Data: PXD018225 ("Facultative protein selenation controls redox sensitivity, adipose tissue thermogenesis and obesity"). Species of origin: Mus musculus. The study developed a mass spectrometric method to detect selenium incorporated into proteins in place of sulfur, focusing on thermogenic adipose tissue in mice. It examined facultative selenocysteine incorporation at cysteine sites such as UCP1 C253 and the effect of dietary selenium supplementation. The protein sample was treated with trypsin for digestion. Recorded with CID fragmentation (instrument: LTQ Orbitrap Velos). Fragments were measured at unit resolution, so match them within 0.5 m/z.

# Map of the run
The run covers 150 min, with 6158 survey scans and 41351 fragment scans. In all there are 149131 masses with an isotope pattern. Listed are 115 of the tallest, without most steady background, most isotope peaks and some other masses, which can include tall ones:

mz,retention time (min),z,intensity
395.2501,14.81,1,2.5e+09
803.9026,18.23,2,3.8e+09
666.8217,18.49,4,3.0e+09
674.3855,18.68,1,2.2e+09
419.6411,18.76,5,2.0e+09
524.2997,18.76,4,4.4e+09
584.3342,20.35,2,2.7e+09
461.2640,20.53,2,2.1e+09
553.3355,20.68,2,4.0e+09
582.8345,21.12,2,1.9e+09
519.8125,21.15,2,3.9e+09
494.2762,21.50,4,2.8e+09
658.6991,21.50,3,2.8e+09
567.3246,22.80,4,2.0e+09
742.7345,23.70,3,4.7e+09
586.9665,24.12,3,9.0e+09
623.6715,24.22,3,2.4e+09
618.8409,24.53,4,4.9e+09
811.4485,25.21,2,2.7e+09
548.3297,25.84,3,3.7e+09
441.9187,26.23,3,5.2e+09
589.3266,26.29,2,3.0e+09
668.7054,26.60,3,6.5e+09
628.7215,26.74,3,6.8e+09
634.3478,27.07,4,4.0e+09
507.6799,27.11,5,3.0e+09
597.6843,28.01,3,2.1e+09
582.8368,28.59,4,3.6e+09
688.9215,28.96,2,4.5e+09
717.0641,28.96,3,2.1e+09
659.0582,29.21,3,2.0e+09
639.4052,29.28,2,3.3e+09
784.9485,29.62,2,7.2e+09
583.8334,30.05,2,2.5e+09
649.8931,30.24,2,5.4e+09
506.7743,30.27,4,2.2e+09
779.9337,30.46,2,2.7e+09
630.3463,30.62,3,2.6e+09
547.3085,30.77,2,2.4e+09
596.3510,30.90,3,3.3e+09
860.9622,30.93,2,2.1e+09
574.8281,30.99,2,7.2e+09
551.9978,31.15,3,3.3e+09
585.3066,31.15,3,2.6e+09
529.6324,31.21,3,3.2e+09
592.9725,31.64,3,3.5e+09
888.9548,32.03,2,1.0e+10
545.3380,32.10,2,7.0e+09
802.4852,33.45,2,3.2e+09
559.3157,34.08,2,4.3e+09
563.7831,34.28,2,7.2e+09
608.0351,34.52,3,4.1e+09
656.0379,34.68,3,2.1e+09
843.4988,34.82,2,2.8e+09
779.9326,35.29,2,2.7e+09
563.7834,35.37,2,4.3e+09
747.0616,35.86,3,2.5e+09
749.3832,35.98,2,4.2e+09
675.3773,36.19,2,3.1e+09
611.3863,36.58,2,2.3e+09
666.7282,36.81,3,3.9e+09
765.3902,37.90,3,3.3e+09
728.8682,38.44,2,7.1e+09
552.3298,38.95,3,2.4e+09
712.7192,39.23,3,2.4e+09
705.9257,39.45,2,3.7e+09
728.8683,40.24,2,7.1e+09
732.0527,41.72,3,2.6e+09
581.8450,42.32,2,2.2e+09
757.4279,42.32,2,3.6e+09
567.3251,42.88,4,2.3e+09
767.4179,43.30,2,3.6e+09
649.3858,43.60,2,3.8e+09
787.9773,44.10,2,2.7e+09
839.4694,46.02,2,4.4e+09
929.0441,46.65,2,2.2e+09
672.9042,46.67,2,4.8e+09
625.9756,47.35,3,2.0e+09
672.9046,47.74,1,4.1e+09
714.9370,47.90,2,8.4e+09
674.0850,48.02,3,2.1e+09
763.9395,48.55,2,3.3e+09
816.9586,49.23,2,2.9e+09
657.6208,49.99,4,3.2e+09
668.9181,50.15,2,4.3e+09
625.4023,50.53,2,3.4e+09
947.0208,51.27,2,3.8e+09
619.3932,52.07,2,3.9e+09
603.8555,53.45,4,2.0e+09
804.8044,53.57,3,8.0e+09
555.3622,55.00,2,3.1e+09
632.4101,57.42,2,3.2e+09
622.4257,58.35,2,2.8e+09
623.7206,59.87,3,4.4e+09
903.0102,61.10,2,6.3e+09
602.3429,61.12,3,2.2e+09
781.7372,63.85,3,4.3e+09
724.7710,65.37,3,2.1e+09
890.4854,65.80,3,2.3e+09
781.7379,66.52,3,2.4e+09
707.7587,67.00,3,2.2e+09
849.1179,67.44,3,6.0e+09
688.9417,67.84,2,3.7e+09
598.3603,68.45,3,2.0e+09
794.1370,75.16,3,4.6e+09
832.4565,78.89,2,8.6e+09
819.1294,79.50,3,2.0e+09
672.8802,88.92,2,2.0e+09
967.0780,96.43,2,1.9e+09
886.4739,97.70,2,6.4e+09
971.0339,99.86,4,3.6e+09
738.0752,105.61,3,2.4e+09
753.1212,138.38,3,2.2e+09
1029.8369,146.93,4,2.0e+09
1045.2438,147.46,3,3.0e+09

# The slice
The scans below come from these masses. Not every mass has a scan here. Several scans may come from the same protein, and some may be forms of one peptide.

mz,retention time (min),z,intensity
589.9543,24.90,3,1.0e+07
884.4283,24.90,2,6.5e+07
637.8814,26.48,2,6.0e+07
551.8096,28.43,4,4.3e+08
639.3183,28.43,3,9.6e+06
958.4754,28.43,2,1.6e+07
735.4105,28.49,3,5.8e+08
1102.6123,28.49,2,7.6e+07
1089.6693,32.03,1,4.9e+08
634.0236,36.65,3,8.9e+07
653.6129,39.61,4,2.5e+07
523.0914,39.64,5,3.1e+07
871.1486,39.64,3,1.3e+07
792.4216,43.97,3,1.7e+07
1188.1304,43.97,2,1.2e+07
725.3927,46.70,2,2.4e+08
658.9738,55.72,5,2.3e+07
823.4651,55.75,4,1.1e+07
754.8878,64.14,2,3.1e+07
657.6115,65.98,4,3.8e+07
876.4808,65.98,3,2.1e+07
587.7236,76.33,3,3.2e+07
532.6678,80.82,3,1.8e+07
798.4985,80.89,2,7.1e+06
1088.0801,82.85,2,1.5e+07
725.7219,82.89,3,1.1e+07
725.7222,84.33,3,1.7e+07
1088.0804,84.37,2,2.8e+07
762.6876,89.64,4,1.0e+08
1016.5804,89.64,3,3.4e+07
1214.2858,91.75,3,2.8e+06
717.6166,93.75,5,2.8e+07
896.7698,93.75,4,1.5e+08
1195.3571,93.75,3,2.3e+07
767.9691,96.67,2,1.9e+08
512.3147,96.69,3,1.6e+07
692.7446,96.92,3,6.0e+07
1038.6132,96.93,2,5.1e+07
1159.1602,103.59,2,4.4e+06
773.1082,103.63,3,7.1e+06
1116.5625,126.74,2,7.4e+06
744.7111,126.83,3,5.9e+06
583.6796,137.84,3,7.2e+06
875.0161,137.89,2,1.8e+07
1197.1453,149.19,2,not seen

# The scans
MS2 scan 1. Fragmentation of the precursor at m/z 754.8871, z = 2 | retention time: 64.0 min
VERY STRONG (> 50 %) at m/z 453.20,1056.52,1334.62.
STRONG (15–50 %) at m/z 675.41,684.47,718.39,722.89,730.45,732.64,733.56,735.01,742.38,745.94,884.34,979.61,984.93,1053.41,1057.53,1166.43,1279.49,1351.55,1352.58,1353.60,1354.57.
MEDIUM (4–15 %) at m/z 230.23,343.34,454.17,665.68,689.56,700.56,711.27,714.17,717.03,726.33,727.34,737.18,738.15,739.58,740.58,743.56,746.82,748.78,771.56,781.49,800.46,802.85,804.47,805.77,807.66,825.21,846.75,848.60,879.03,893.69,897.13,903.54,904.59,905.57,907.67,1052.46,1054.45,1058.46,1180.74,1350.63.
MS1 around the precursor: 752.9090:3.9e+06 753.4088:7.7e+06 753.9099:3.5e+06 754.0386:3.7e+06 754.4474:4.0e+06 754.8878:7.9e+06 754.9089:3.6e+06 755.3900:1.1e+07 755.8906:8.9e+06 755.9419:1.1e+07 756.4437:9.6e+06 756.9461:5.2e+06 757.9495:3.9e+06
Ranking: {"[TMT6plex]-LLC[Nethylmaleimide]SIGDYDR": "99%"}
From: Superkiller complex protein 3 (Skic3, F8VPK0)
Marked peaks:
y(3)	453.20
y(7)	825.21
y(8)	1053.41
y(9)	1166.43
b(1)	343.34
b(3)	684.47
b(5)	884.34
b(7)	1056.52
b(9)	1334.62
p-18^2	745.94
y(3) iso1	454.17
y(8) iso1	1054.45
b(7) iso1	1057.53

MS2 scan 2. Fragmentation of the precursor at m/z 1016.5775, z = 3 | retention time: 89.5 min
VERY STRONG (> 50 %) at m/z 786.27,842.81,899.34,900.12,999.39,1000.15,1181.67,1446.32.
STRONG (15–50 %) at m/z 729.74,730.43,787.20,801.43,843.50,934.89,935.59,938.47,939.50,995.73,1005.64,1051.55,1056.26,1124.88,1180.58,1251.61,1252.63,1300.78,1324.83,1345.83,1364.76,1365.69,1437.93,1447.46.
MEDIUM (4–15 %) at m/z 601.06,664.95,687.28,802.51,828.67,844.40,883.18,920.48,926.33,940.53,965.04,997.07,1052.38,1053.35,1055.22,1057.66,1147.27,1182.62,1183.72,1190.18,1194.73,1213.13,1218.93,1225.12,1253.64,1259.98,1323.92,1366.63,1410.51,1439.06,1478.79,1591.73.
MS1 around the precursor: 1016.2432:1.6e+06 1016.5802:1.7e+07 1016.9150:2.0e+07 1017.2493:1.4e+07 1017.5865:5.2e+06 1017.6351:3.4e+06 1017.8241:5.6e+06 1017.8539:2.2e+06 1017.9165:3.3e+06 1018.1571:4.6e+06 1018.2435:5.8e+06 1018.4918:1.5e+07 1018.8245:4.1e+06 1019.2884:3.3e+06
Ranking: {"[TMT6plex]-EIEELK[TMT6plex]QELILAEIHNGVEQVR": "99%"}
From: Aminoacyl tRNA synthase complex-interacting multifunctional protein 1 (Aimp1, P31230)
Marked peaks:
y(6)	687.28
y(7)	801.43
y(8)	938.47
y(9)	1051.55
y(10)	1180.58
y(11)	1251.61
y(12)	1364.76
b(4)	730.43
b(5)	843.50
b(6)^2	601.06
b(7)^2	664.95
b(9)^2	786.27
b(10)^2	842.81
b(11)^2	899.34
b(12)^2	934.89
b(13)^2	999.39
b(16)^2	1181.67
b(19)^2	1323.92
y(8)-18	920.48
a(7)	1300.78
y(7) iso1	802.51
b(5) iso1	844.40
y(8) iso1	939.50
y(9) iso1	1052.38

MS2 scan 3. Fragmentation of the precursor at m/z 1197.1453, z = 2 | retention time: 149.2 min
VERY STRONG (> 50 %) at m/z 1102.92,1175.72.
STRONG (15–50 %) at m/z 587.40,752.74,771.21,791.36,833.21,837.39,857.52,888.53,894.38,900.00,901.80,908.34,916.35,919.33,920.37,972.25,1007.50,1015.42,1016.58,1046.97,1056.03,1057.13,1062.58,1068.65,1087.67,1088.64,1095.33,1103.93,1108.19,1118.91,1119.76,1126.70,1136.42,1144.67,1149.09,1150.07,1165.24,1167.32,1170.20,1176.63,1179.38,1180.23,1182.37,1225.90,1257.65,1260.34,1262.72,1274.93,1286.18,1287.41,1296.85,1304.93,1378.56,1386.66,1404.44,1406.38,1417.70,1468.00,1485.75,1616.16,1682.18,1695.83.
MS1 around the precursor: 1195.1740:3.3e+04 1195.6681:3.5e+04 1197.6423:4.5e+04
Ranking: {"[TMT6plex]-LLLEAMDELEVAFNNTSVR": "90%"}
From: Acetyl-CoA carboxylase 2 (Acacb, E9Q4Z2)
Marked peaks:
y(7)	837.39
y(8)	908.34
y(9)	1007.50
y(10)	1136.42
y(12)	1378.56
y(15)	1695.83
b(7)	1015.42
b(8)	1144.67
b(9)	1257.65
b(10)	1386.66
b(11)	1485.75
b(7) iso1	1016.58

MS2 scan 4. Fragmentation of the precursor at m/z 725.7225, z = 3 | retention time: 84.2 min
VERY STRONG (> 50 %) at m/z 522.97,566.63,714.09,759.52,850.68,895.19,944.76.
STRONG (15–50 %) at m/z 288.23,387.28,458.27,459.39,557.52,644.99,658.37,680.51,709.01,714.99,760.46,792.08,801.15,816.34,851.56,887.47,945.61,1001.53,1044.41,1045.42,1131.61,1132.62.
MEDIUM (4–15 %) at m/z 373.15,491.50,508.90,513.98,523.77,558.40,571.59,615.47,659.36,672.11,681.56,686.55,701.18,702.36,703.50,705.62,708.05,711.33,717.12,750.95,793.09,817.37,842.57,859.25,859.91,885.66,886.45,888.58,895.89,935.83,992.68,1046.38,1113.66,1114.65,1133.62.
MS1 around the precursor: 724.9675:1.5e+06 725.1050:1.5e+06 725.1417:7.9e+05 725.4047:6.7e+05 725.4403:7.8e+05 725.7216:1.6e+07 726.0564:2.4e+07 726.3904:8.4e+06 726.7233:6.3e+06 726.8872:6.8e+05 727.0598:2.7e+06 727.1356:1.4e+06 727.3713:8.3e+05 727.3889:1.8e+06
Ranking: {"[TMT6plex]-GTLGGSNC[Nethylmaleimide]PFQTTVAVLR": "99%"}
From: Heme oxygenase 2 (Hmox2, O70252)
Marked peaks:
y(2)	288.23
y(3)	387.28
y(4)	458.27
y(5)	557.52
y(6)	658.37
y(8)	887.47
y(10)	1131.61
y(10)^2	566.63
y(11)^2	680.51
b(5)	615.47
b(7)	816.34
b(8)	1044.41
b(8)^2	522.97
b(9)^2	571.59
b(10)^2	644.99
b(11)^2	709.01
b(14)^2	859.91
b(15)^2	895.19
y(9)-18^2	508.90
b(14)-18^2	850.68
y(7) or b(12)^2	759.52
b(16)^2 or y(17)^2	944.76
y(4) iso1	459.39
b(7) iso1	817.37
y(8) iso1	888.58
b(8) iso1	1045.42
y(10) iso1	1132.62

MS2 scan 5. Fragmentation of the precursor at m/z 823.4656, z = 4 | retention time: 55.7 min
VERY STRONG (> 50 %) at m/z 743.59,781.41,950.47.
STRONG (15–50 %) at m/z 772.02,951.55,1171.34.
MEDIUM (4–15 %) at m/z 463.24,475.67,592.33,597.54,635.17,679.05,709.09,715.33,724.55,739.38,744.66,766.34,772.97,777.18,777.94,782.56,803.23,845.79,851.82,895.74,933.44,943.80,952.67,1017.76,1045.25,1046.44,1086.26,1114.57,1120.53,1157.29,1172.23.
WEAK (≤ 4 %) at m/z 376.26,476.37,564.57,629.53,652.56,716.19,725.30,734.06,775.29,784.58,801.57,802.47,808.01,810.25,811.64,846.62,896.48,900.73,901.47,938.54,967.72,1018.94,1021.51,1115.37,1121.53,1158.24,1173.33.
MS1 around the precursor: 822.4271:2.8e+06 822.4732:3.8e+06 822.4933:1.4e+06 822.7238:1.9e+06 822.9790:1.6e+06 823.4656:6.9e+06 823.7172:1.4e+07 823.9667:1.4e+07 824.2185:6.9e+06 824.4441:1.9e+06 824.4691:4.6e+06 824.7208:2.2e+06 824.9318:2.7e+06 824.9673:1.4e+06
Ranking: {"[TMT6plex]-MNNK[TMT6plex]PLFLHHVIMHGIPNFESK[TMT6plex]": "99%"}
From: Tensin-1 (Tns1, E9Q0S6)
Marked peaks:
y(1)	376.26
y(2)	463.24
y(3)	592.33
y(4)	739.38
y(6)	950.47
y(6)^2	475.67
y(8)	1120.53
b(8)^2	709.09
b(12)^3	635.17
b(13)^2	1017.76
b(13)^3	679.05
b(14)^2	1086.26
b(14)^3	724.55
b(15)^2	1114.57
b(15)^3	743.59
b(16)^2	1171.34
b(16)^3	781.41
b(11)^2 or y(19)-18^3	895.74
y(6) iso1	951.55
y(8) iso1	1121.53

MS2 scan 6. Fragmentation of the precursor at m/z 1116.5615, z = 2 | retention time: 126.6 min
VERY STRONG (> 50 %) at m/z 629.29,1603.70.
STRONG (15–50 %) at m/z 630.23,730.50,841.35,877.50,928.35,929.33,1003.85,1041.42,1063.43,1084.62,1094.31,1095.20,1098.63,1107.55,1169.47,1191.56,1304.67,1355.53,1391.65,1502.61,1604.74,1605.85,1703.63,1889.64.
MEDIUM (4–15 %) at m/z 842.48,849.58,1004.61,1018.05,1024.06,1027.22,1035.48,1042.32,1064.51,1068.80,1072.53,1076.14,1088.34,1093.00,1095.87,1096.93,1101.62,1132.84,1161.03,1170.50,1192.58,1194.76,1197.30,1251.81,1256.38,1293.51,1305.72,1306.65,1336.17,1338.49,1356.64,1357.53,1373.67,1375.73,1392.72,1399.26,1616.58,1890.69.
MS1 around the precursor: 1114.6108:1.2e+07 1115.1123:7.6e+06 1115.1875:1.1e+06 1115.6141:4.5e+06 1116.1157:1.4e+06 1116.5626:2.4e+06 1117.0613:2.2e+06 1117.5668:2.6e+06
Ranking: {"[TMT6plex]-LWSNFWGALSPDGYYAR": "99%"}
From: Procollagen-lysine,2-oxoglutarate 5-dioxygenase 2 (Plod2, Q9R0B9)
Marked peaks:
y(5)	629.29
y(7)	841.35
y(8)	928.35
y(9)	1041.42
y(11)	1169.47
y(12)	1355.53
y(13)	1502.61
y(14)	1616.58
y(15)	1703.63
y(16)	1889.64
b(5)	877.50
b(6)	1063.43
b(8)	1191.56
b(9)	1304.67
b(10)	1391.65
b(12)	1603.70
y(12)-17	1338.49
b(10)-18	1373.67
a(6)	1035.48
p-18^2	1107.55
y(5) iso1	630.23
y(7) iso1	842.48
y(8) iso1	929.33
y(9) iso1	1042.32
b(6) iso1	1064.51
y(11) iso1	1170.50
b(8) iso1	1192.58
b(9) iso1	1305.72
y(12) iso1	1356.64
b(10) iso1	1392.72
b(12) iso1	1604.74
y(16) iso1	1890.69

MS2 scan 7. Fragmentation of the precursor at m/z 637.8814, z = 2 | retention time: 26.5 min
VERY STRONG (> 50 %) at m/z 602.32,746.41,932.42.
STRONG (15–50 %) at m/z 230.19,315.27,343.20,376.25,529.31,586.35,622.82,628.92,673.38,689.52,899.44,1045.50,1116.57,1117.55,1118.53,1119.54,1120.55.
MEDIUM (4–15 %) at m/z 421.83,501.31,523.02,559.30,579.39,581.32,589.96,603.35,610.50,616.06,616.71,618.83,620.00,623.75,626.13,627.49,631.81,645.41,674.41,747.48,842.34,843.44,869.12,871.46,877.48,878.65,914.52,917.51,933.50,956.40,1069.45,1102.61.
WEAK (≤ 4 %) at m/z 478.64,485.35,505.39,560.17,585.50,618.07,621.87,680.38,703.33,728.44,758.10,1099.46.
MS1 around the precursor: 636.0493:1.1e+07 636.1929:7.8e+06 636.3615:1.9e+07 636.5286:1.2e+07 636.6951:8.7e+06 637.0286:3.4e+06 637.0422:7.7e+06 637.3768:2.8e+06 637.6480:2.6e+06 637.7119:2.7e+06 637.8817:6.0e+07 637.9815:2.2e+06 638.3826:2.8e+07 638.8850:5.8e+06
Ranking: {"[TMT6plex]-LWGSPEK[TMT6plex]": "99%"}
From: Acetyl-CoA carboxylase 2 (Acacb, E9Q4Z2)
Marked peaks:
y(1)	376.25
y(2)	505.39
y(3)	602.32
y(4)	689.52
y(5)	746.41
y(6)	932.42
b(1)	343.20
b(2)	529.31
b(3)	586.35
b(4)	673.38
b(6)	899.44
y(5)-18	728.44
y(6)-18	914.52
a(1)	315.27
a(2)	501.31
a(4)	645.41
a(6)	871.46
p-18^2	628.92
y(3) iso1	603.35
b(4) iso1	674.41
y(5) iso1	747.48
y(6) iso1	933.50

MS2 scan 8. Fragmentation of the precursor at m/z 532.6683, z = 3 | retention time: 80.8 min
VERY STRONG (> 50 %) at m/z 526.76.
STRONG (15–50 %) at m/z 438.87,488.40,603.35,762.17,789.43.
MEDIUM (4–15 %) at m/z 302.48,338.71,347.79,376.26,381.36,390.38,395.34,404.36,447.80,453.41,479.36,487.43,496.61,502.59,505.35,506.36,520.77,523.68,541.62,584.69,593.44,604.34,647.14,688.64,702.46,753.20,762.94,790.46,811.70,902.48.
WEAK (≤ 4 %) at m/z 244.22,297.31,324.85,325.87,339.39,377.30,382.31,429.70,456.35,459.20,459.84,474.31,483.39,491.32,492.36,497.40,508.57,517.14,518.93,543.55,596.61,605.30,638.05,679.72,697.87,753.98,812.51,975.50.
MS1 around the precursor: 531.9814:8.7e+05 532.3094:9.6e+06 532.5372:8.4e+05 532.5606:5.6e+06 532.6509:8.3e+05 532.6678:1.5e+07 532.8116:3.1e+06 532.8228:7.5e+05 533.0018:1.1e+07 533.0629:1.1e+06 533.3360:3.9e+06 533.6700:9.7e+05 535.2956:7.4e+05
Ranking: {"[TMT6plex]-LLHTISVPALFR": "99%"}
From: Biogenesis of lysosome-related organelles complex 1 subunit 4 (Bloc1s4, Q8VED2)
Marked peaks:
y(5)	603.35
y(6)	702.46
y(7)	789.43
y(7)^2	395.34
y(8)	902.48
y(9)^2	502.59
b(2)	456.35
b(3)	593.44
b(4)^2	347.79
b(5)^2	404.36
b(6)^2	447.80
b(6)-18^2	438.87
b(7)-18^2 or y(4)-18	488.40
p-18^3	526.76
y(5) iso1	604.34
y(7) iso1	790.46

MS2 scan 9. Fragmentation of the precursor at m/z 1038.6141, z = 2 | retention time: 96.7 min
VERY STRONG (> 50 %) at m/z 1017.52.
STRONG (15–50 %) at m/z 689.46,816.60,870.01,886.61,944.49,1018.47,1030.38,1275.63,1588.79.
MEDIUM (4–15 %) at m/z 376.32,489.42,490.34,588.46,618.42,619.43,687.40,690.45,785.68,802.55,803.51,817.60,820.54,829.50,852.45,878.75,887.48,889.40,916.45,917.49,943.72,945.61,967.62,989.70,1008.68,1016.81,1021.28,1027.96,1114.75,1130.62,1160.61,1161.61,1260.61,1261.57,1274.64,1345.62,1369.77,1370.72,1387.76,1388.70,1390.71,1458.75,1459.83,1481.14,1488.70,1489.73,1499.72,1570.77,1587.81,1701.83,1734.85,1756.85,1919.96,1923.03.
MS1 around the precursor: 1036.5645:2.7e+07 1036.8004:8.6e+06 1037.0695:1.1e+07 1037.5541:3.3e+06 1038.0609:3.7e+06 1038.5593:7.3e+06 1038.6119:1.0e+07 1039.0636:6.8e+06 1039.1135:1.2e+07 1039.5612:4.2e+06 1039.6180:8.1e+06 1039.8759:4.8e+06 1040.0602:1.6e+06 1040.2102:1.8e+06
Ranking: {"[TMT6plex]-IFQALNGATDEVVLK[TMT6plex]": "99%"}
From: Procollagen-lysine,2-oxoglutarate 5-dioxygenase 2 (Plod2, Q9R0B9)
Marked peaks:
y(1)	376.32
y(2)	489.42
y(3)	588.46
y(4)	687.40
y(5)	816.60
y(9)	1160.61
y(10)	1274.64
y(11)	1387.76
y(12)	1458.75
b(2)	490.34
b(3)	618.42
b(4)	689.46
b(5)	802.55
b(6)	916.45
b(10)	1260.61
b(12)	1488.70
b(13)	1587.81
y(11)-18	1369.77
y(11)-17	1370.72
b(13)-17	1570.77
b(4) iso1	690.45

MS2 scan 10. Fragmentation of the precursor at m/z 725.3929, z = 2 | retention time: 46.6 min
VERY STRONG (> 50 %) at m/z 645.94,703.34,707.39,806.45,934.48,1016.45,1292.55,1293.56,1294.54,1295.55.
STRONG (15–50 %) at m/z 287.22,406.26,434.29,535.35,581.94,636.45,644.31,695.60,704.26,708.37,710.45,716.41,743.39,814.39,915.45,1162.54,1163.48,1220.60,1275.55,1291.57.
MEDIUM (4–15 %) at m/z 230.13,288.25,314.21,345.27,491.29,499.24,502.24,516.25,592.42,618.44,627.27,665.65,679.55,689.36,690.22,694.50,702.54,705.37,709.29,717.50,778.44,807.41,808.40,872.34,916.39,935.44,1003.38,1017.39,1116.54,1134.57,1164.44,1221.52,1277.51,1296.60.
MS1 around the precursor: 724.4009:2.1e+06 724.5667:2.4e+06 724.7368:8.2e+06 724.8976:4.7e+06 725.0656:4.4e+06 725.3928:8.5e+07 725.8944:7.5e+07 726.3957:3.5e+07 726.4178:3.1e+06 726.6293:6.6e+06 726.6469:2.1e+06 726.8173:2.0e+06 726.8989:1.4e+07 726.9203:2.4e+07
Ranking: {"[TMT6plex]-GFTTAVQC[Nethylmaleimide]LR": "99%"}
From: 1-acyl-sn-glycerol-3-phosphate acyltransferase gamma (Agpat3, Q9D517)
Marked peaks:
y(3)	516.25
y(4)	644.31
y(5)	743.39
y(6)	814.39
y(7)	915.45
y(8)	1016.45
b(1)	287.22
b(2)	434.29
b(3)	535.35
b(4)	636.45
b(5)	707.39
b(6)	806.45
b(7)	934.48
b(8)	1162.54
b(9)	1275.55
y(3)-17	499.24
y(4)-17	627.27
b(4)-18	618.44
b(5)-18	689.36
a(2)	406.26
a(6)	778.44
a(8)	1134.57
p-18^2	716.41
b(5) iso1	708.37
b(6) iso1	807.41
b(7) iso1	935.44
y(8) iso1	1017.39

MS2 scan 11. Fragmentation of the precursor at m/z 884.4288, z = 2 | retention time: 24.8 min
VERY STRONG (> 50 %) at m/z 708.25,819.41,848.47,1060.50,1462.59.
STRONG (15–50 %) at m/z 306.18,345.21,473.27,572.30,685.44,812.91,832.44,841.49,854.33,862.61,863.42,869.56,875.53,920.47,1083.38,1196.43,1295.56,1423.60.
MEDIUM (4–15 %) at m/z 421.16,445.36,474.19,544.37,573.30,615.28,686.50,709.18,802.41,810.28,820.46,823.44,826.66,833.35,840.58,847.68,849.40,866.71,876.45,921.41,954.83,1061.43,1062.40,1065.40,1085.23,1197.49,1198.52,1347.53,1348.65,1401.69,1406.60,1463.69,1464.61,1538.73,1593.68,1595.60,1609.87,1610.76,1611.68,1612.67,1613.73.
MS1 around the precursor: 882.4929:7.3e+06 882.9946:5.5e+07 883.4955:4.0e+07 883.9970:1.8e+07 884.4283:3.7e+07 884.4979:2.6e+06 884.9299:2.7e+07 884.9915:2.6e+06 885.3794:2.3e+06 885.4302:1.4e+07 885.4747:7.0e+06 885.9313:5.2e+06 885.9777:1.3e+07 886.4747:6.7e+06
Ranking: {"[TMT6plex]-DQVIYPDSAEDMR": "99%"}
From: ATP-binding cassette sub-family D member 1 (Abcd1, P48410)
Marked peaks:
y(2)	306.18
y(3)	421.16
y(6)	708.25
y(7)	823.44
y(8)	920.47
y(9)	1083.38
y(10)	1196.43
y(11)	1295.56
y(12)	1423.60
b(1)	345.21
b(2)	473.27
b(3)	572.30
b(4)	685.44
b(5)	848.47
b(7)	1060.50
b(10)	1347.53
b(11)	1462.59
b(12)	1593.68
y(9)-18	1065.40
y(12)-17	1406.60
a(2)	445.36
a(3)	544.37
p-18^2	875.53
b(2) iso1	474.19
b(3) iso1	573.30
b(4) iso1	686.50
y(6) iso1	709.18
b(5) iso1	849.40
y(8) iso1	921.41
b(7) iso1	1061.43
y(10) iso1	1197.49
b(10) iso1	1348.65
b(11) iso1	1463.69

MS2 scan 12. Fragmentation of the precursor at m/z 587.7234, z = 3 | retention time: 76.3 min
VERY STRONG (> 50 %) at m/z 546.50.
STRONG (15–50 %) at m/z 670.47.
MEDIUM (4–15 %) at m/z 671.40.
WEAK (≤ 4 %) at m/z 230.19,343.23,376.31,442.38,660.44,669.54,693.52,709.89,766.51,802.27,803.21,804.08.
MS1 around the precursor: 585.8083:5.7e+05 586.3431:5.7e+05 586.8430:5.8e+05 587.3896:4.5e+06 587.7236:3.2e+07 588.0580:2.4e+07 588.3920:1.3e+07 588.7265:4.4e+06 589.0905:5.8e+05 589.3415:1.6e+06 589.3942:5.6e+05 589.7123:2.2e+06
Ranking: {"[TMT6plex]-VLDLK[TMT6plex]TGTVK[TMT6plex]": "45%"}
From: Aryl hydrocarbon receptor nuclear translocator (Arnt, P53762), if the peptide is right
Marked peaks:
y(6)^2	546.50
b(2)	442.38
b(4)	670.47
b(4) iso1	671.40

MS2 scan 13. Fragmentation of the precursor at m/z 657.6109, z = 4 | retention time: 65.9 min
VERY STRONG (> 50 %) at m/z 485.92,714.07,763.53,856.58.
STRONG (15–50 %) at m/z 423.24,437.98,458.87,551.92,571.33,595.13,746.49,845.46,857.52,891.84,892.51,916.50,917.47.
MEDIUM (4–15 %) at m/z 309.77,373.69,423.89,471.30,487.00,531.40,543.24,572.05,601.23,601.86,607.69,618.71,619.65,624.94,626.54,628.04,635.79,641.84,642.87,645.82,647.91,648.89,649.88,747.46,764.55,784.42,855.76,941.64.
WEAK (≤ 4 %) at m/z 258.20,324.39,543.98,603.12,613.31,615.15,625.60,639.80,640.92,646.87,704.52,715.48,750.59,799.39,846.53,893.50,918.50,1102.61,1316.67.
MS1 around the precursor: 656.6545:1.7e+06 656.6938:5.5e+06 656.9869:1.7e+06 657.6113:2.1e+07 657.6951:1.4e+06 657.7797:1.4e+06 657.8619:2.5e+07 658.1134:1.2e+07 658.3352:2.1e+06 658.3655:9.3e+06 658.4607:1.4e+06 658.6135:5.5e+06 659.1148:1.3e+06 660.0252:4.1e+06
Ranking: {"[TMT6plex]-QIFQVAWVDPEDPHK[TMT6plex]GFR": "99%"}
From: Acetyl-CoA carboxylase 2 (Acacb, E9Q4Z2)
Marked peaks:
y(6)^2	485.92
y(7)^2	543.24
y(9)^3	437.98
y(10)^2	714.07
y(11)^2	763.53
y(12)^2	856.58
y(12)^3	571.33
y(13)^2	891.84
y(13)^3	595.13
y(14)^2	941.64
y(14)^3	628.04
b(2)	471.30
b(4)	746.49
b(4)^2	373.69
b(5)	845.46
b(5)^2	423.24
b(6)	916.50
b(6)^2	458.87
b(7)	1102.61
b(7)^2	551.92
b(9)	1316.67
b(4) iso1	747.46
b(5) iso1	846.53
b(6) iso1	917.47

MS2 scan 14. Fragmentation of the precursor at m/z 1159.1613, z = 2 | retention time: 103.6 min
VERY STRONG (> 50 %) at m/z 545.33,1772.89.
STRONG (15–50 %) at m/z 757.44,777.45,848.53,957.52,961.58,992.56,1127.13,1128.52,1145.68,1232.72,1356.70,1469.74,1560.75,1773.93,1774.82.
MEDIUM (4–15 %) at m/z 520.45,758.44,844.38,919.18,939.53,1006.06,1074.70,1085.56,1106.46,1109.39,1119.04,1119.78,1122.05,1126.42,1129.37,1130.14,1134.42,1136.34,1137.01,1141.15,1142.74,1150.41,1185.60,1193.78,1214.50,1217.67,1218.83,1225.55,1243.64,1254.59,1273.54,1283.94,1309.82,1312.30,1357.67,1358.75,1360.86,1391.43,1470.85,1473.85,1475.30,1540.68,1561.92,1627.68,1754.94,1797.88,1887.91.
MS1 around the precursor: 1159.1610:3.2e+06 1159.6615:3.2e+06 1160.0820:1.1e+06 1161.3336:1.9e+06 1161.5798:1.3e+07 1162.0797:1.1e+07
Ranking: {"[TMT6plex]-SIDPDSIQSALLASGLGSK[TMT6plex]": "99%"}
From: Protein strawberry notch homolog 1 (Sbno1, Q689Z5)
Marked peaks:
y(3)	520.45
y(6)	777.45
y(7)	848.53
y(8)	961.58
y(9)	1074.70
y(10)	1145.68
y(11)	1232.72
y(12)	1360.86
y(13)	1473.85
y(14)	1560.75
y(16)	1772.89
y(17)	1887.91
b(3)	545.33
b(5)	757.44
b(6)	844.38
b(7)	957.52
b(8)	1085.56
b(10)	1243.64
b(11)	1356.70
b(12)	1469.74
b(13)	1540.68
b(16)	1797.88
y(16)-18	1754.94
b(7)-18	939.53
b(10)-18	1225.55
p-18^2	1150.41
b(5) iso1	758.44
b(11) iso1	1357.67
b(12) iso1	1470.85
y(14) iso1	1561.92
y(16) iso1	1773.93

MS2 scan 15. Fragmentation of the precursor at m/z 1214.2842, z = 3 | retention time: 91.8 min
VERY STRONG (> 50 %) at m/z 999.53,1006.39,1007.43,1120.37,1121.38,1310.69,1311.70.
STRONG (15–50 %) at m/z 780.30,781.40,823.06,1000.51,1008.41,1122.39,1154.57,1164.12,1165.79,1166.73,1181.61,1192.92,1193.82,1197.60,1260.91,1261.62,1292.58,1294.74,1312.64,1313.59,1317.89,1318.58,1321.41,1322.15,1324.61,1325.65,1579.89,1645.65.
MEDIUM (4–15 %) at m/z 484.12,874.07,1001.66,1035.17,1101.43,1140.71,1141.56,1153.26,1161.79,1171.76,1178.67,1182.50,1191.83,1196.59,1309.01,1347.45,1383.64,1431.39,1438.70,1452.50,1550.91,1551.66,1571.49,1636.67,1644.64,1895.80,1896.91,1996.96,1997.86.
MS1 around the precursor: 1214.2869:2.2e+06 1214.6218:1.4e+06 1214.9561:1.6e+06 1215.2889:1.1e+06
Ranking: {"[TMT6plex]-ALSGISQ[Deamidated]LPTLPAADTETPAEGAVNPEPAEPTEH": "60%", "[TMT6plex]-ALSGISQLPTLPAADTETPAEGAVNPEPAEPTEH at M+1": "10%"}
From: Protein CLEC16A (Clec16a, Q80U30), if the peptide is right
Marked peaks for the first candidate:
y(7)	780.30
y(9)	1006.39
y(10)	1120.37
y(13)	1347.45
y(16)	1644.64
y(16)^2	823.06
y(23)^2	1165.79
y(26)^2	1321.41
b(11)	1311.70
b(14)	1550.91
b(18)	1996.96
b(18)^2	999.53
b(24)^2	1261.62
b(25)^2	1318.58
b(27)^2	1431.39
b(30)^2	1579.89
b(10)-17	1181.61
b(11)-17	1294.74
y(9) iso1	1007.43
b(10)-17 iso1	1182.50
b(11) iso1	1312.64
b(18) iso1	1997.86

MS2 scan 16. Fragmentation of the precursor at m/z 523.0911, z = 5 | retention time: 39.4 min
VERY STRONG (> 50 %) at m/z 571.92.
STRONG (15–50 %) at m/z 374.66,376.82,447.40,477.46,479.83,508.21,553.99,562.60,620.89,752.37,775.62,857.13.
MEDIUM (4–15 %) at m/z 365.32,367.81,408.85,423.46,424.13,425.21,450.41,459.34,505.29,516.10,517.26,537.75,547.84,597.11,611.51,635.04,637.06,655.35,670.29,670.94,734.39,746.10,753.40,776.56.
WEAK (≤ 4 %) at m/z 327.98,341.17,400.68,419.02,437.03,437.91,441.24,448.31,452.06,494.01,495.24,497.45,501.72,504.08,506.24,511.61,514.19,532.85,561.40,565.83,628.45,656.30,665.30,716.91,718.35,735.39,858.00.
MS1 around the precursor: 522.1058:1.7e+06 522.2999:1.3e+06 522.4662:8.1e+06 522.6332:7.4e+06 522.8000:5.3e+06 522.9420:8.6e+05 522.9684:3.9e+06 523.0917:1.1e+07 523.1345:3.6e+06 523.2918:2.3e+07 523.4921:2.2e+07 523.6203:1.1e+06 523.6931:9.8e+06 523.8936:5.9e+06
Ranking: {"[TMT6plex]-NK[TMT6plex]DHPAFAPLYFPTELHR": "99%"}
From: Heme oxygenase 2 (Hmox2, O70252)
Marked peaks:
y(3)	425.21
y(5)	655.35
y(6)	752.37
y(6)^2	376.82
y(7)^2	450.41
y(10)^2	637.06
b(4)^2	477.46
b(8)^2	670.29
b(9)^3	479.83
b(10)^2	775.62
b(11)^2	857.13
b(11)^3	571.92
b(12)^3	620.89
y(14)^3 or y(4)	553.99
y(5) iso1	656.30
y(6) iso1	753.40

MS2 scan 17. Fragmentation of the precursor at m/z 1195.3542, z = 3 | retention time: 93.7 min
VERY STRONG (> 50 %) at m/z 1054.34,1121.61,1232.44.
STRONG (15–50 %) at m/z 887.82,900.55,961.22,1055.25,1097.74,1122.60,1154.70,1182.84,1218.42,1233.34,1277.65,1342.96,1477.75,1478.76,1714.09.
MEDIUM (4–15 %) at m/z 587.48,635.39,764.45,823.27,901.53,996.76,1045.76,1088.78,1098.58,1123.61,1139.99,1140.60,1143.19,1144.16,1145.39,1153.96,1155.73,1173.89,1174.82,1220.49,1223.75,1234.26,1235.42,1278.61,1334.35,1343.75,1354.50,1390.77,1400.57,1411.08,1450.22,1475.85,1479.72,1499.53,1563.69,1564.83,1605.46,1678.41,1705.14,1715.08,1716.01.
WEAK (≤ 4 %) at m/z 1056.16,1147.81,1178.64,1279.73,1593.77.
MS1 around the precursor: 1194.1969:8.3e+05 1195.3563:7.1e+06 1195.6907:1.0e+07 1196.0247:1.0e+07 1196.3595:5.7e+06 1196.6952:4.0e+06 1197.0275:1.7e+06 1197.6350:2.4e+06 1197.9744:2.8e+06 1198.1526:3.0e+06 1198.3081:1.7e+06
Ranking: {"[TMT6plex]-K[TMT6plex]VVDNTTAK[TMT6plex]EFADSLGVPFLETSAK[TMT6plex]": "99%"}
From: Ras-related protein Rab-1B (Rab1b, Q9D1G1)
Marked peaks:
y(4)	635.39
y(5)	764.45
y(8)	1121.61
y(9)	1220.49
y(10)	1277.65
y(11)	1390.77
y(12)	1477.75
y(21)^2	1342.96
y(24)^2	1499.53
b(1)	587.48
b(4)	900.55
b(10)^2	887.82
b(12)^2	996.76
b(13)^2	1054.34
b(14)^2	1097.74
b(15)^2	1153.96
b(16)^2	1182.84
b(17)^2	1232.44
b(19)^2	1354.50
b(20)^2	1411.08
b(14)-18^2	1088.78
b(15)-18^2	1145.39
b(4) iso1	901.53
y(8) iso1	1122.60
y(10) iso1	1278.61
y(12) iso1	1478.76

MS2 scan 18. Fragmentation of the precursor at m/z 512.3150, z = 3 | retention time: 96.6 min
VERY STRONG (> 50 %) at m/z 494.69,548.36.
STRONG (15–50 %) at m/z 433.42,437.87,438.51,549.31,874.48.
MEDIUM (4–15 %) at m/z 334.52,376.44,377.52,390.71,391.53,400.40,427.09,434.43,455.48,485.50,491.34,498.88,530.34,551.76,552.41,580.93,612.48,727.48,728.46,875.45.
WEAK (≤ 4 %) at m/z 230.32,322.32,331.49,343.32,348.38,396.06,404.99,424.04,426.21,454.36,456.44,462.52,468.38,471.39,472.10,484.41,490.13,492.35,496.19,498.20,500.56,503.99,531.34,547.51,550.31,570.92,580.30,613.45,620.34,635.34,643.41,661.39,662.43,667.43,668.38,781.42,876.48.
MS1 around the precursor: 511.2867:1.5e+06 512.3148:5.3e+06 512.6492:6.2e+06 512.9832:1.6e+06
Ranking: {"[TMT6plex]-VALVDFLDGK[TMT6plex]": "99%"}
From: Superkiller complex protein 3 (Skic3, F8VPK0)
Marked peaks:
y(1)	376.44
y(2)	433.42
y(3)	548.36
y(4)	661.39
y(5)^2	404.99
b(2)	400.40
b(4)	612.48
b(5)	727.48
b(6)	874.48
b(6)^2	437.87
b(7)^2	494.69
b(8)^2	551.76
y(3)-18	530.34
y(4)-18	643.41
y(2) iso1	434.43
y(3) iso1	549.31
b(4) iso1	613.45
y(4) iso1	662.43
b(5) iso1	728.46

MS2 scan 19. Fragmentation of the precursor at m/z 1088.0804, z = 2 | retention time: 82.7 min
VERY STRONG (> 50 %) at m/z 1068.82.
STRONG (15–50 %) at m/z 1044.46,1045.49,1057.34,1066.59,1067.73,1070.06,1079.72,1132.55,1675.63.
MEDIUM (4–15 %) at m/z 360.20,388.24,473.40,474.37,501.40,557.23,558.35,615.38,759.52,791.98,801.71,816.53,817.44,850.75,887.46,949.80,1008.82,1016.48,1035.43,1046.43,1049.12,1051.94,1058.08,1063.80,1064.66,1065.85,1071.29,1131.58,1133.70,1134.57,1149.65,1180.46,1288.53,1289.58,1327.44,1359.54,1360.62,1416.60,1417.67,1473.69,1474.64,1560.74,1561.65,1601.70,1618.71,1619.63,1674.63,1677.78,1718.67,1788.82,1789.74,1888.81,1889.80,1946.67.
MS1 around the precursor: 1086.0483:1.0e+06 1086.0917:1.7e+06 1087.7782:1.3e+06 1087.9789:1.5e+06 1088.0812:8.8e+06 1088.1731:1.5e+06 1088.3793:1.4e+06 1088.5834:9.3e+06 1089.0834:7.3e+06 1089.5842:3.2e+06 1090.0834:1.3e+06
Same neutral mass as scan 4, at another charge, but 2 min earlier. Recurring here: that scan's b(5), b(7), b(8), y(5), y(8) and y(10).
Ranking: {"[TMT6plex]-GTLGGSNC[Nethylmaleimide]PFQTTVAVLR": "99%"}
From: Heme oxygenase 2 (Hmox2, O70252)
Marked peaks:
y(5)	557.23
y(7)	759.52
y(8)	887.46
y(10)	1131.58
y(11)	1359.54
y(12)	1473.69
y(13)	1560.74
y(15)	1674.63
y(17)	1888.81
b(2)	388.24
b(3)	501.40
b(4)	558.35
b(5)	615.38
b(7)	816.53
b(8)	1044.46
b(10)	1288.53
b(11)	1416.60
b(13)	1618.71
b(15)	1788.82
b(13)-17	1601.70
a(2)	360.20
a(3)	473.40
y(11) iso1	1360.62
b(11) iso1	1417.67
b(13) iso1	1619.63
b(15) iso1	1789.74
y(17) iso1	1889.80

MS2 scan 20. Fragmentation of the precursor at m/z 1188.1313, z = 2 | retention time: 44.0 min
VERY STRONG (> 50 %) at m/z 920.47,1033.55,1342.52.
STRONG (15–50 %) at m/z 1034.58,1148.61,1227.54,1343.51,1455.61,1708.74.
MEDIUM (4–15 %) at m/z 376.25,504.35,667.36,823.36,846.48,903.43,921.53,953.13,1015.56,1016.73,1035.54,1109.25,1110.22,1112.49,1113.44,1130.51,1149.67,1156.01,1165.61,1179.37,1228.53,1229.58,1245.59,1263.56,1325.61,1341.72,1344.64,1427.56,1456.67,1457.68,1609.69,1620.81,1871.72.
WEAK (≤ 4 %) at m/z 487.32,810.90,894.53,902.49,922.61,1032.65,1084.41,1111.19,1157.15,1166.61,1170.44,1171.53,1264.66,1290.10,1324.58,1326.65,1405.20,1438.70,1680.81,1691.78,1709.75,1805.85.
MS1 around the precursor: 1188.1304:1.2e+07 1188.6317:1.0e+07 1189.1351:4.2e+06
Ranking: {"C[Nethylmaleimide]NQVNAK[TMT6plex]DDLPGVYQK[TMT6plex]": "99%"}
From: Superkiller complex protein 3 (Skic3, F8VPK0)
Marked peaks:
y(1)	376.25
y(2)	504.35
y(3)	667.36
y(5)	823.36
y(6)	920.47
y(7)	1033.55
y(8)	1148.61
y(9)	1263.56
y(10)	1620.81
y(10)^2	810.90
y(12)	1805.85
y(13)^2	953.13
b(7)	1112.49
b(8)	1227.54
b(9)	1342.52
b(10)	1455.61
b(12)	1609.69
b(13)	1708.74
b(14)	1871.72
y(2)-17	487.32
y(6)-18	902.49
y(7)-18	1015.56
y(8)-18	1130.51
y(9)-18	1245.59
y(12)-18^2	894.53
b(9)-18	1324.58
b(9)-17	1325.61
b(10)-17	1438.70
b(13)-17	1691.78
a(7)	1084.41
a(10)	1427.56
a(13)	1680.81
y(6)-17 or y(12)^2	903.43
p-18^2	1179.37
y(6) iso1	921.53
y(7) iso1	1034.58
b(7) iso1	1113.44
y(8) iso1	1149.67
b(8) iso1	1228.53
y(9) iso1	1264.66
b(9)-17 iso1	1326.65
b(9) iso1	1343.51
b(10) iso1	1456.67
b(13) iso1	1709.75

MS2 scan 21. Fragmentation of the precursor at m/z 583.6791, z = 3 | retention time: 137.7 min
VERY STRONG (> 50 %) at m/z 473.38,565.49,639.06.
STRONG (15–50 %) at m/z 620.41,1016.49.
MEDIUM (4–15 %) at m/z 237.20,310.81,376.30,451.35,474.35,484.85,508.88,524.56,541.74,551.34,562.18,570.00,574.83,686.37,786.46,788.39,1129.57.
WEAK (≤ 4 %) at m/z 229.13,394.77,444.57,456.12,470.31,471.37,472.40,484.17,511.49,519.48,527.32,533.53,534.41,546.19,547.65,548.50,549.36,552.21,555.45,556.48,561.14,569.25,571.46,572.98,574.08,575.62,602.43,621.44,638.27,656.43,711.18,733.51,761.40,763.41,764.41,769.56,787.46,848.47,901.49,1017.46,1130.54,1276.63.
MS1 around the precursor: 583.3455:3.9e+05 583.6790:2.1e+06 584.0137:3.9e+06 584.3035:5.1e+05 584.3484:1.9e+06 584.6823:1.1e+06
Ranking: {"[TMT6plex]-LQMWIDIFPK[TMT6plex]": "99%"}
From: Dysferlin (Dysf, Q9ESD7)
Marked peaks:
y(1)	376.30
y(2)	473.38
y(2)^2	237.20
y(3)	620.41
y(3)^2	310.81
y(4)	733.51
y(5)	848.47
b(2)	471.37
b(4)	788.39
b(5)	901.49
b(5)^2	451.35
b(6)	1016.49
b(6)^2	508.88
b(7)	1129.57
b(7)^2	565.49
b(8)	1276.63
b(8)^2	639.06
y(2) iso1	474.35
y(3) iso1	621.44
b(6) iso1	1017.46
b(7) iso1	1130.54

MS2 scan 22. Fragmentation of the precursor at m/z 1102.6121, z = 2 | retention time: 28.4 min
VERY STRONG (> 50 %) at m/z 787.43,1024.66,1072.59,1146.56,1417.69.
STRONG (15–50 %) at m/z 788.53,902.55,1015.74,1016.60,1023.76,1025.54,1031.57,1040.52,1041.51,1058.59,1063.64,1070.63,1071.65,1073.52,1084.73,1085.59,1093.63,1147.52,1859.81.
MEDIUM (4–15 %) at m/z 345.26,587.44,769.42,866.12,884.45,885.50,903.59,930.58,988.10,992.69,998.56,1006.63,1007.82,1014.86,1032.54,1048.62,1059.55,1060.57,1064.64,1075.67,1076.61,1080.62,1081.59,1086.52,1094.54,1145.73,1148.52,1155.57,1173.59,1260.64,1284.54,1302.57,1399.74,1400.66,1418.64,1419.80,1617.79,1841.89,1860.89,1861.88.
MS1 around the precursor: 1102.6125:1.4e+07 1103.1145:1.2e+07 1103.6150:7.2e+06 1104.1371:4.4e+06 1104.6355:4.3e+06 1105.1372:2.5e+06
Ranking: {"[TMT6plex]-K[TMT6plex]WEEDRDTVIEGLR": "99%"}
From: 1-acyl-sn-glycerol-3-phosphate acyltransferase gamma (Agpat3, Q9D517)
Marked peaks:
y(3)	345.26
y(7)	787.43
y(9)	1058.59
y(10)	1173.59
b(1)	587.44
b(4)	1031.57
b(5)	1146.56
b(7)	1417.69
b(10)^2	866.12
b(11)	1859.81
b(11)^2	930.58
b(13)^2	1015.74
y(7)-18	769.42
y(9)-18	1040.52
y(9)-17	1041.51
y(10)-18	1155.57
b(7)-18	1399.74
b(7)-17	1400.66
b(11)-18	1841.89
b(3) or y(8)	902.55
y(11) or b(6)	1302.57
p-18^2	1093.63
y(7) iso1	788.53
b(4) iso1	1032.54
y(9) iso1	1059.55
b(5) iso1	1147.52
b(7) iso1	1418.64
b(11) iso1	1860.89

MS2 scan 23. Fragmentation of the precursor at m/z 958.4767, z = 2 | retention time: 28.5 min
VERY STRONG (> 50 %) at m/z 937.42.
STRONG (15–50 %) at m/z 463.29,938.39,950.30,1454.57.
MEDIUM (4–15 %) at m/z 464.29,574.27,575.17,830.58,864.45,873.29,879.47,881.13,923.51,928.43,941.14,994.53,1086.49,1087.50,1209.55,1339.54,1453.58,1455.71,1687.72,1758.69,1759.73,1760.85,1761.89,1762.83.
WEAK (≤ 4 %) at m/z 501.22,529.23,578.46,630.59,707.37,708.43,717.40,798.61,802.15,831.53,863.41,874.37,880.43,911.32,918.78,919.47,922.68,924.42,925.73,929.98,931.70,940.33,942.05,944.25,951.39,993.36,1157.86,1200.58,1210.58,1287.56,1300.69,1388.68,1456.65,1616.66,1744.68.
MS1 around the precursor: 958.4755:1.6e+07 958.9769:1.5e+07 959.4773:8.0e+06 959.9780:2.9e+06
Ranking: {"[TMT6plex]-AC[Nethylmaleimide]TSLYSEEDSK[TMT6plex]": "99%"}
From: Acetyl-CoA carboxylase 2 (Acacb, E9Q4Z2)
Marked peaks:
y(2)	463.29
y(3)	578.46
y(4)	707.37
y(6)	923.51
y(7)	1086.49
b(2)	529.23
b(4)	717.40
b(6)	993.36
b(8)	1209.55
b(10)	1453.58
a(2)	501.22
p-17^2	950.30
y(2) iso1	464.29
y(6) iso1	924.42
y(7) iso1	1087.50
b(8) iso1	1210.58

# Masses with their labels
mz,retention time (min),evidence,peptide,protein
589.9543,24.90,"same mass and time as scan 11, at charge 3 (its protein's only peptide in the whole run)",[TMT6plex]-DQVIYPDSAEDMR,Abcd1 (rests on one peptide)
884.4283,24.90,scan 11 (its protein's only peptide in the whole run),[TMT6plex]-DQVIYPDSAEDMR,Abcd1 (rests on one peptide)
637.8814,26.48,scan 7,[TMT6plex]-LWGSPEK[TMT6plex],Acacb
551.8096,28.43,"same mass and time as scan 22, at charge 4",[TMT6plex]-K[TMT6plex]WEEDRDTVIEGLR,Agpat3
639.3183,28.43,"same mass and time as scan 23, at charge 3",[TMT6plex]-AC[Nethylmaleimide]TSLYSEEDSK[TMT6plex],Acacb
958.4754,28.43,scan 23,[TMT6plex]-AC[Nethylmaleimide]TSLYSEEDSK[TMT6plex],Acacb
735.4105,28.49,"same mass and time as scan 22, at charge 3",[TMT6plex]-K[TMT6plex]WEEDRDTVIEGLR,Agpat3
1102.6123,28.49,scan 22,[TMT6plex]-K[TMT6plex]WEEDRDTVIEGLR,Agpat3
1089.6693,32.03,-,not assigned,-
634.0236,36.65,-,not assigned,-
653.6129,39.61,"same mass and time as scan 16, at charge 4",[TMT6plex]-NK[TMT6plex]DHPAFAPLYFPTELHR,Hmox2
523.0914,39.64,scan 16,[TMT6plex]-NK[TMT6plex]DHPAFAPLYFPTELHR,Hmox2
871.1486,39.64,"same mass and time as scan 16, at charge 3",[TMT6plex]-NK[TMT6plex]DHPAFAPLYFPTELHR,Hmox2
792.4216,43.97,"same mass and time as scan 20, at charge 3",C[Nethylmaleimide]NQVNAK[TMT6plex]DDLPGVYQK[TMT6plex],Skic3
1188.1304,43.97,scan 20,C[Nethylmaleimide]NQVNAK[TMT6plex]DDLPGVYQK[TMT6plex],Skic3
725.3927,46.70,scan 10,[TMT6plex]-GFTTAVQC[Nethylmaleimide]LR,Agpat3
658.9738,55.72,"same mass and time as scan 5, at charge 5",[TMT6plex]-MNNK[TMT6plex]PLFLHHVIMHGIPNFESK[TMT6plex],Tns1
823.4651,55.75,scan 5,[TMT6plex]-MNNK[TMT6plex]PLFLHHVIMHGIPNFESK[TMT6plex],Tns1
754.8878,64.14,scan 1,[TMT6plex]-LLC[Nethylmaleimide]SIGDYDR,Skic3
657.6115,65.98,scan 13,[TMT6plex]-QIFQVAWVDPEDPHK[TMT6plex]GFR,Acacb
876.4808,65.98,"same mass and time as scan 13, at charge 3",[TMT6plex]-QIFQVAWVDPEDPHK[TMT6plex]GFR,Acacb
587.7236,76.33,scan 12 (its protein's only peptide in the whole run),[TMT6plex]-VLDLK[TMT6plex]TGTVK[TMT6plex] (only a guess),"Arnt, if the peptide is right (rests on one peptide)"
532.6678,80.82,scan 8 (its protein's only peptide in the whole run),[TMT6plex]-LLHTISVPALFR,Bloc1s4 (rests on one peptide)
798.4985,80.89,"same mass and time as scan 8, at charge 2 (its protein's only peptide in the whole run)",[TMT6plex]-LLHTISVPALFR,Bloc1s4 (rests on one peptide)
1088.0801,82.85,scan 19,[TMT6plex]-GTLGGSNC[Nethylmaleimide]PFQTTVAVLR,Hmox2
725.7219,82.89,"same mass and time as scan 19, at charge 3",[TMT6plex]-GTLGGSNC[Nethylmaleimide]PFQTTVAVLR,Hmox2
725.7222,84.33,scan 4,[TMT6plex]-GTLGGSNC[Nethylmaleimide]PFQTTVAVLR,Hmox2
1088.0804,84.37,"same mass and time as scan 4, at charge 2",[TMT6plex]-GTLGGSNC[Nethylmaleimide]PFQTTVAVLR,Hmox2
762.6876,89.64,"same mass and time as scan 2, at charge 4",[TMT6plex]-EIEELK[TMT6plex]QELILAEIHNGVEQVR,Aimp1
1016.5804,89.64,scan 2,[TMT6plex]-EIEELK[TMT6plex]QELILAEIHNGVEQVR,Aimp1
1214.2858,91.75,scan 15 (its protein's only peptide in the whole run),[TMT6plex]-ALSGISQ[Deamidated]LPTLPAADTETPAEGAVNPEPAEPTEH (uncertain),"Clec16a, if the peptide is right (rests on one peptide)"
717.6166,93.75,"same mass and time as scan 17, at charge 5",[TMT6plex]-K[TMT6plex]VVDNTTAK[TMT6plex]EFADSLGVPFLETSAK[TMT6plex],Rab1b
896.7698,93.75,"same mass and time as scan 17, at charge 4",[TMT6plex]-K[TMT6plex]VVDNTTAK[TMT6plex]EFADSLGVPFLETSAK[TMT6plex],Rab1b
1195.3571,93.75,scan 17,[TMT6plex]-K[TMT6plex]VVDNTTAK[TMT6plex]EFADSLGVPFLETSAK[TMT6plex],Rab1b
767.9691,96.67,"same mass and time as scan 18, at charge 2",[TMT6plex]-VALVDFLDGK[TMT6plex],Skic3
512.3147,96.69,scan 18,[TMT6plex]-VALVDFLDGK[TMT6plex],Skic3
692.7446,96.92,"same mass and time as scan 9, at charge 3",[TMT6plex]-IFQALNGATDEVVLK[TMT6plex],Plod2
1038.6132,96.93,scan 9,[TMT6plex]-IFQALNGATDEVVLK[TMT6plex],Plod2
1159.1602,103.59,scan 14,[TMT6plex]-SIDPDSIQSALLASGLGSK[TMT6plex],Sbno1
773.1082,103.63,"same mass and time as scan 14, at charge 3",[TMT6plex]-SIDPDSIQSALLASGLGSK[TMT6plex],Sbno1
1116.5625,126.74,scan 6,[TMT6plex]-LWSNFWGALSPDGYYAR,Plod2
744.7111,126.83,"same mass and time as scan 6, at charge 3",[TMT6plex]-LWSNFWGALSPDGYYAR,Plod2
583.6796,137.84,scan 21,[TMT6plex]-LQMWIDIFPK[TMT6plex],Dysf
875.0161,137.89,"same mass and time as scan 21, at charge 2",[TMT6plex]-LQMWIDIFPK[TMT6plex],Dysf
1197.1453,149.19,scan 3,[TMT6plex]-LLLEAMDELEVAFNNTSVR,Acacb

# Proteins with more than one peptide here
- Scans 1, 18 and 20: 3 peptides of Superkiller complex protein 3 (Skic3, F8VPK0). These scans cover residues 87-102, 682-691 and 1029-1038 of its 1563 residues.
- Scans 3, 7, 13 and 23: 4 peptides of Acetyl-CoA carboxylase 2 (Acacb, E9Q4Z2). These scans cover residues 1392-1403, 1558-1576, 1721-1727 and 1833-1850 of its 2448 residues.
- Scans 4, 16 and 19: 2 peptides of Heme oxygenase 2 (Hmox2, O70252). These scans cover residues 87-104 and 274-291 of its 315 residues.
- Scans 6 and 9: 2 peptides of Procollagen-lysine,2-oxoglutarate 5-dioxygenase 2 (Plod2, Q9R0B9). These scans cover residues 218-232 and 424-440 of its 737 residues.
- Scans 10 and 22: 2 peptides of 1-acyl-sn-glycerol-3-phosphate acyltransferase gamma (Agpat3, Q9D517). These scans cover residues 147-160 and 210-219 of its 376 residues.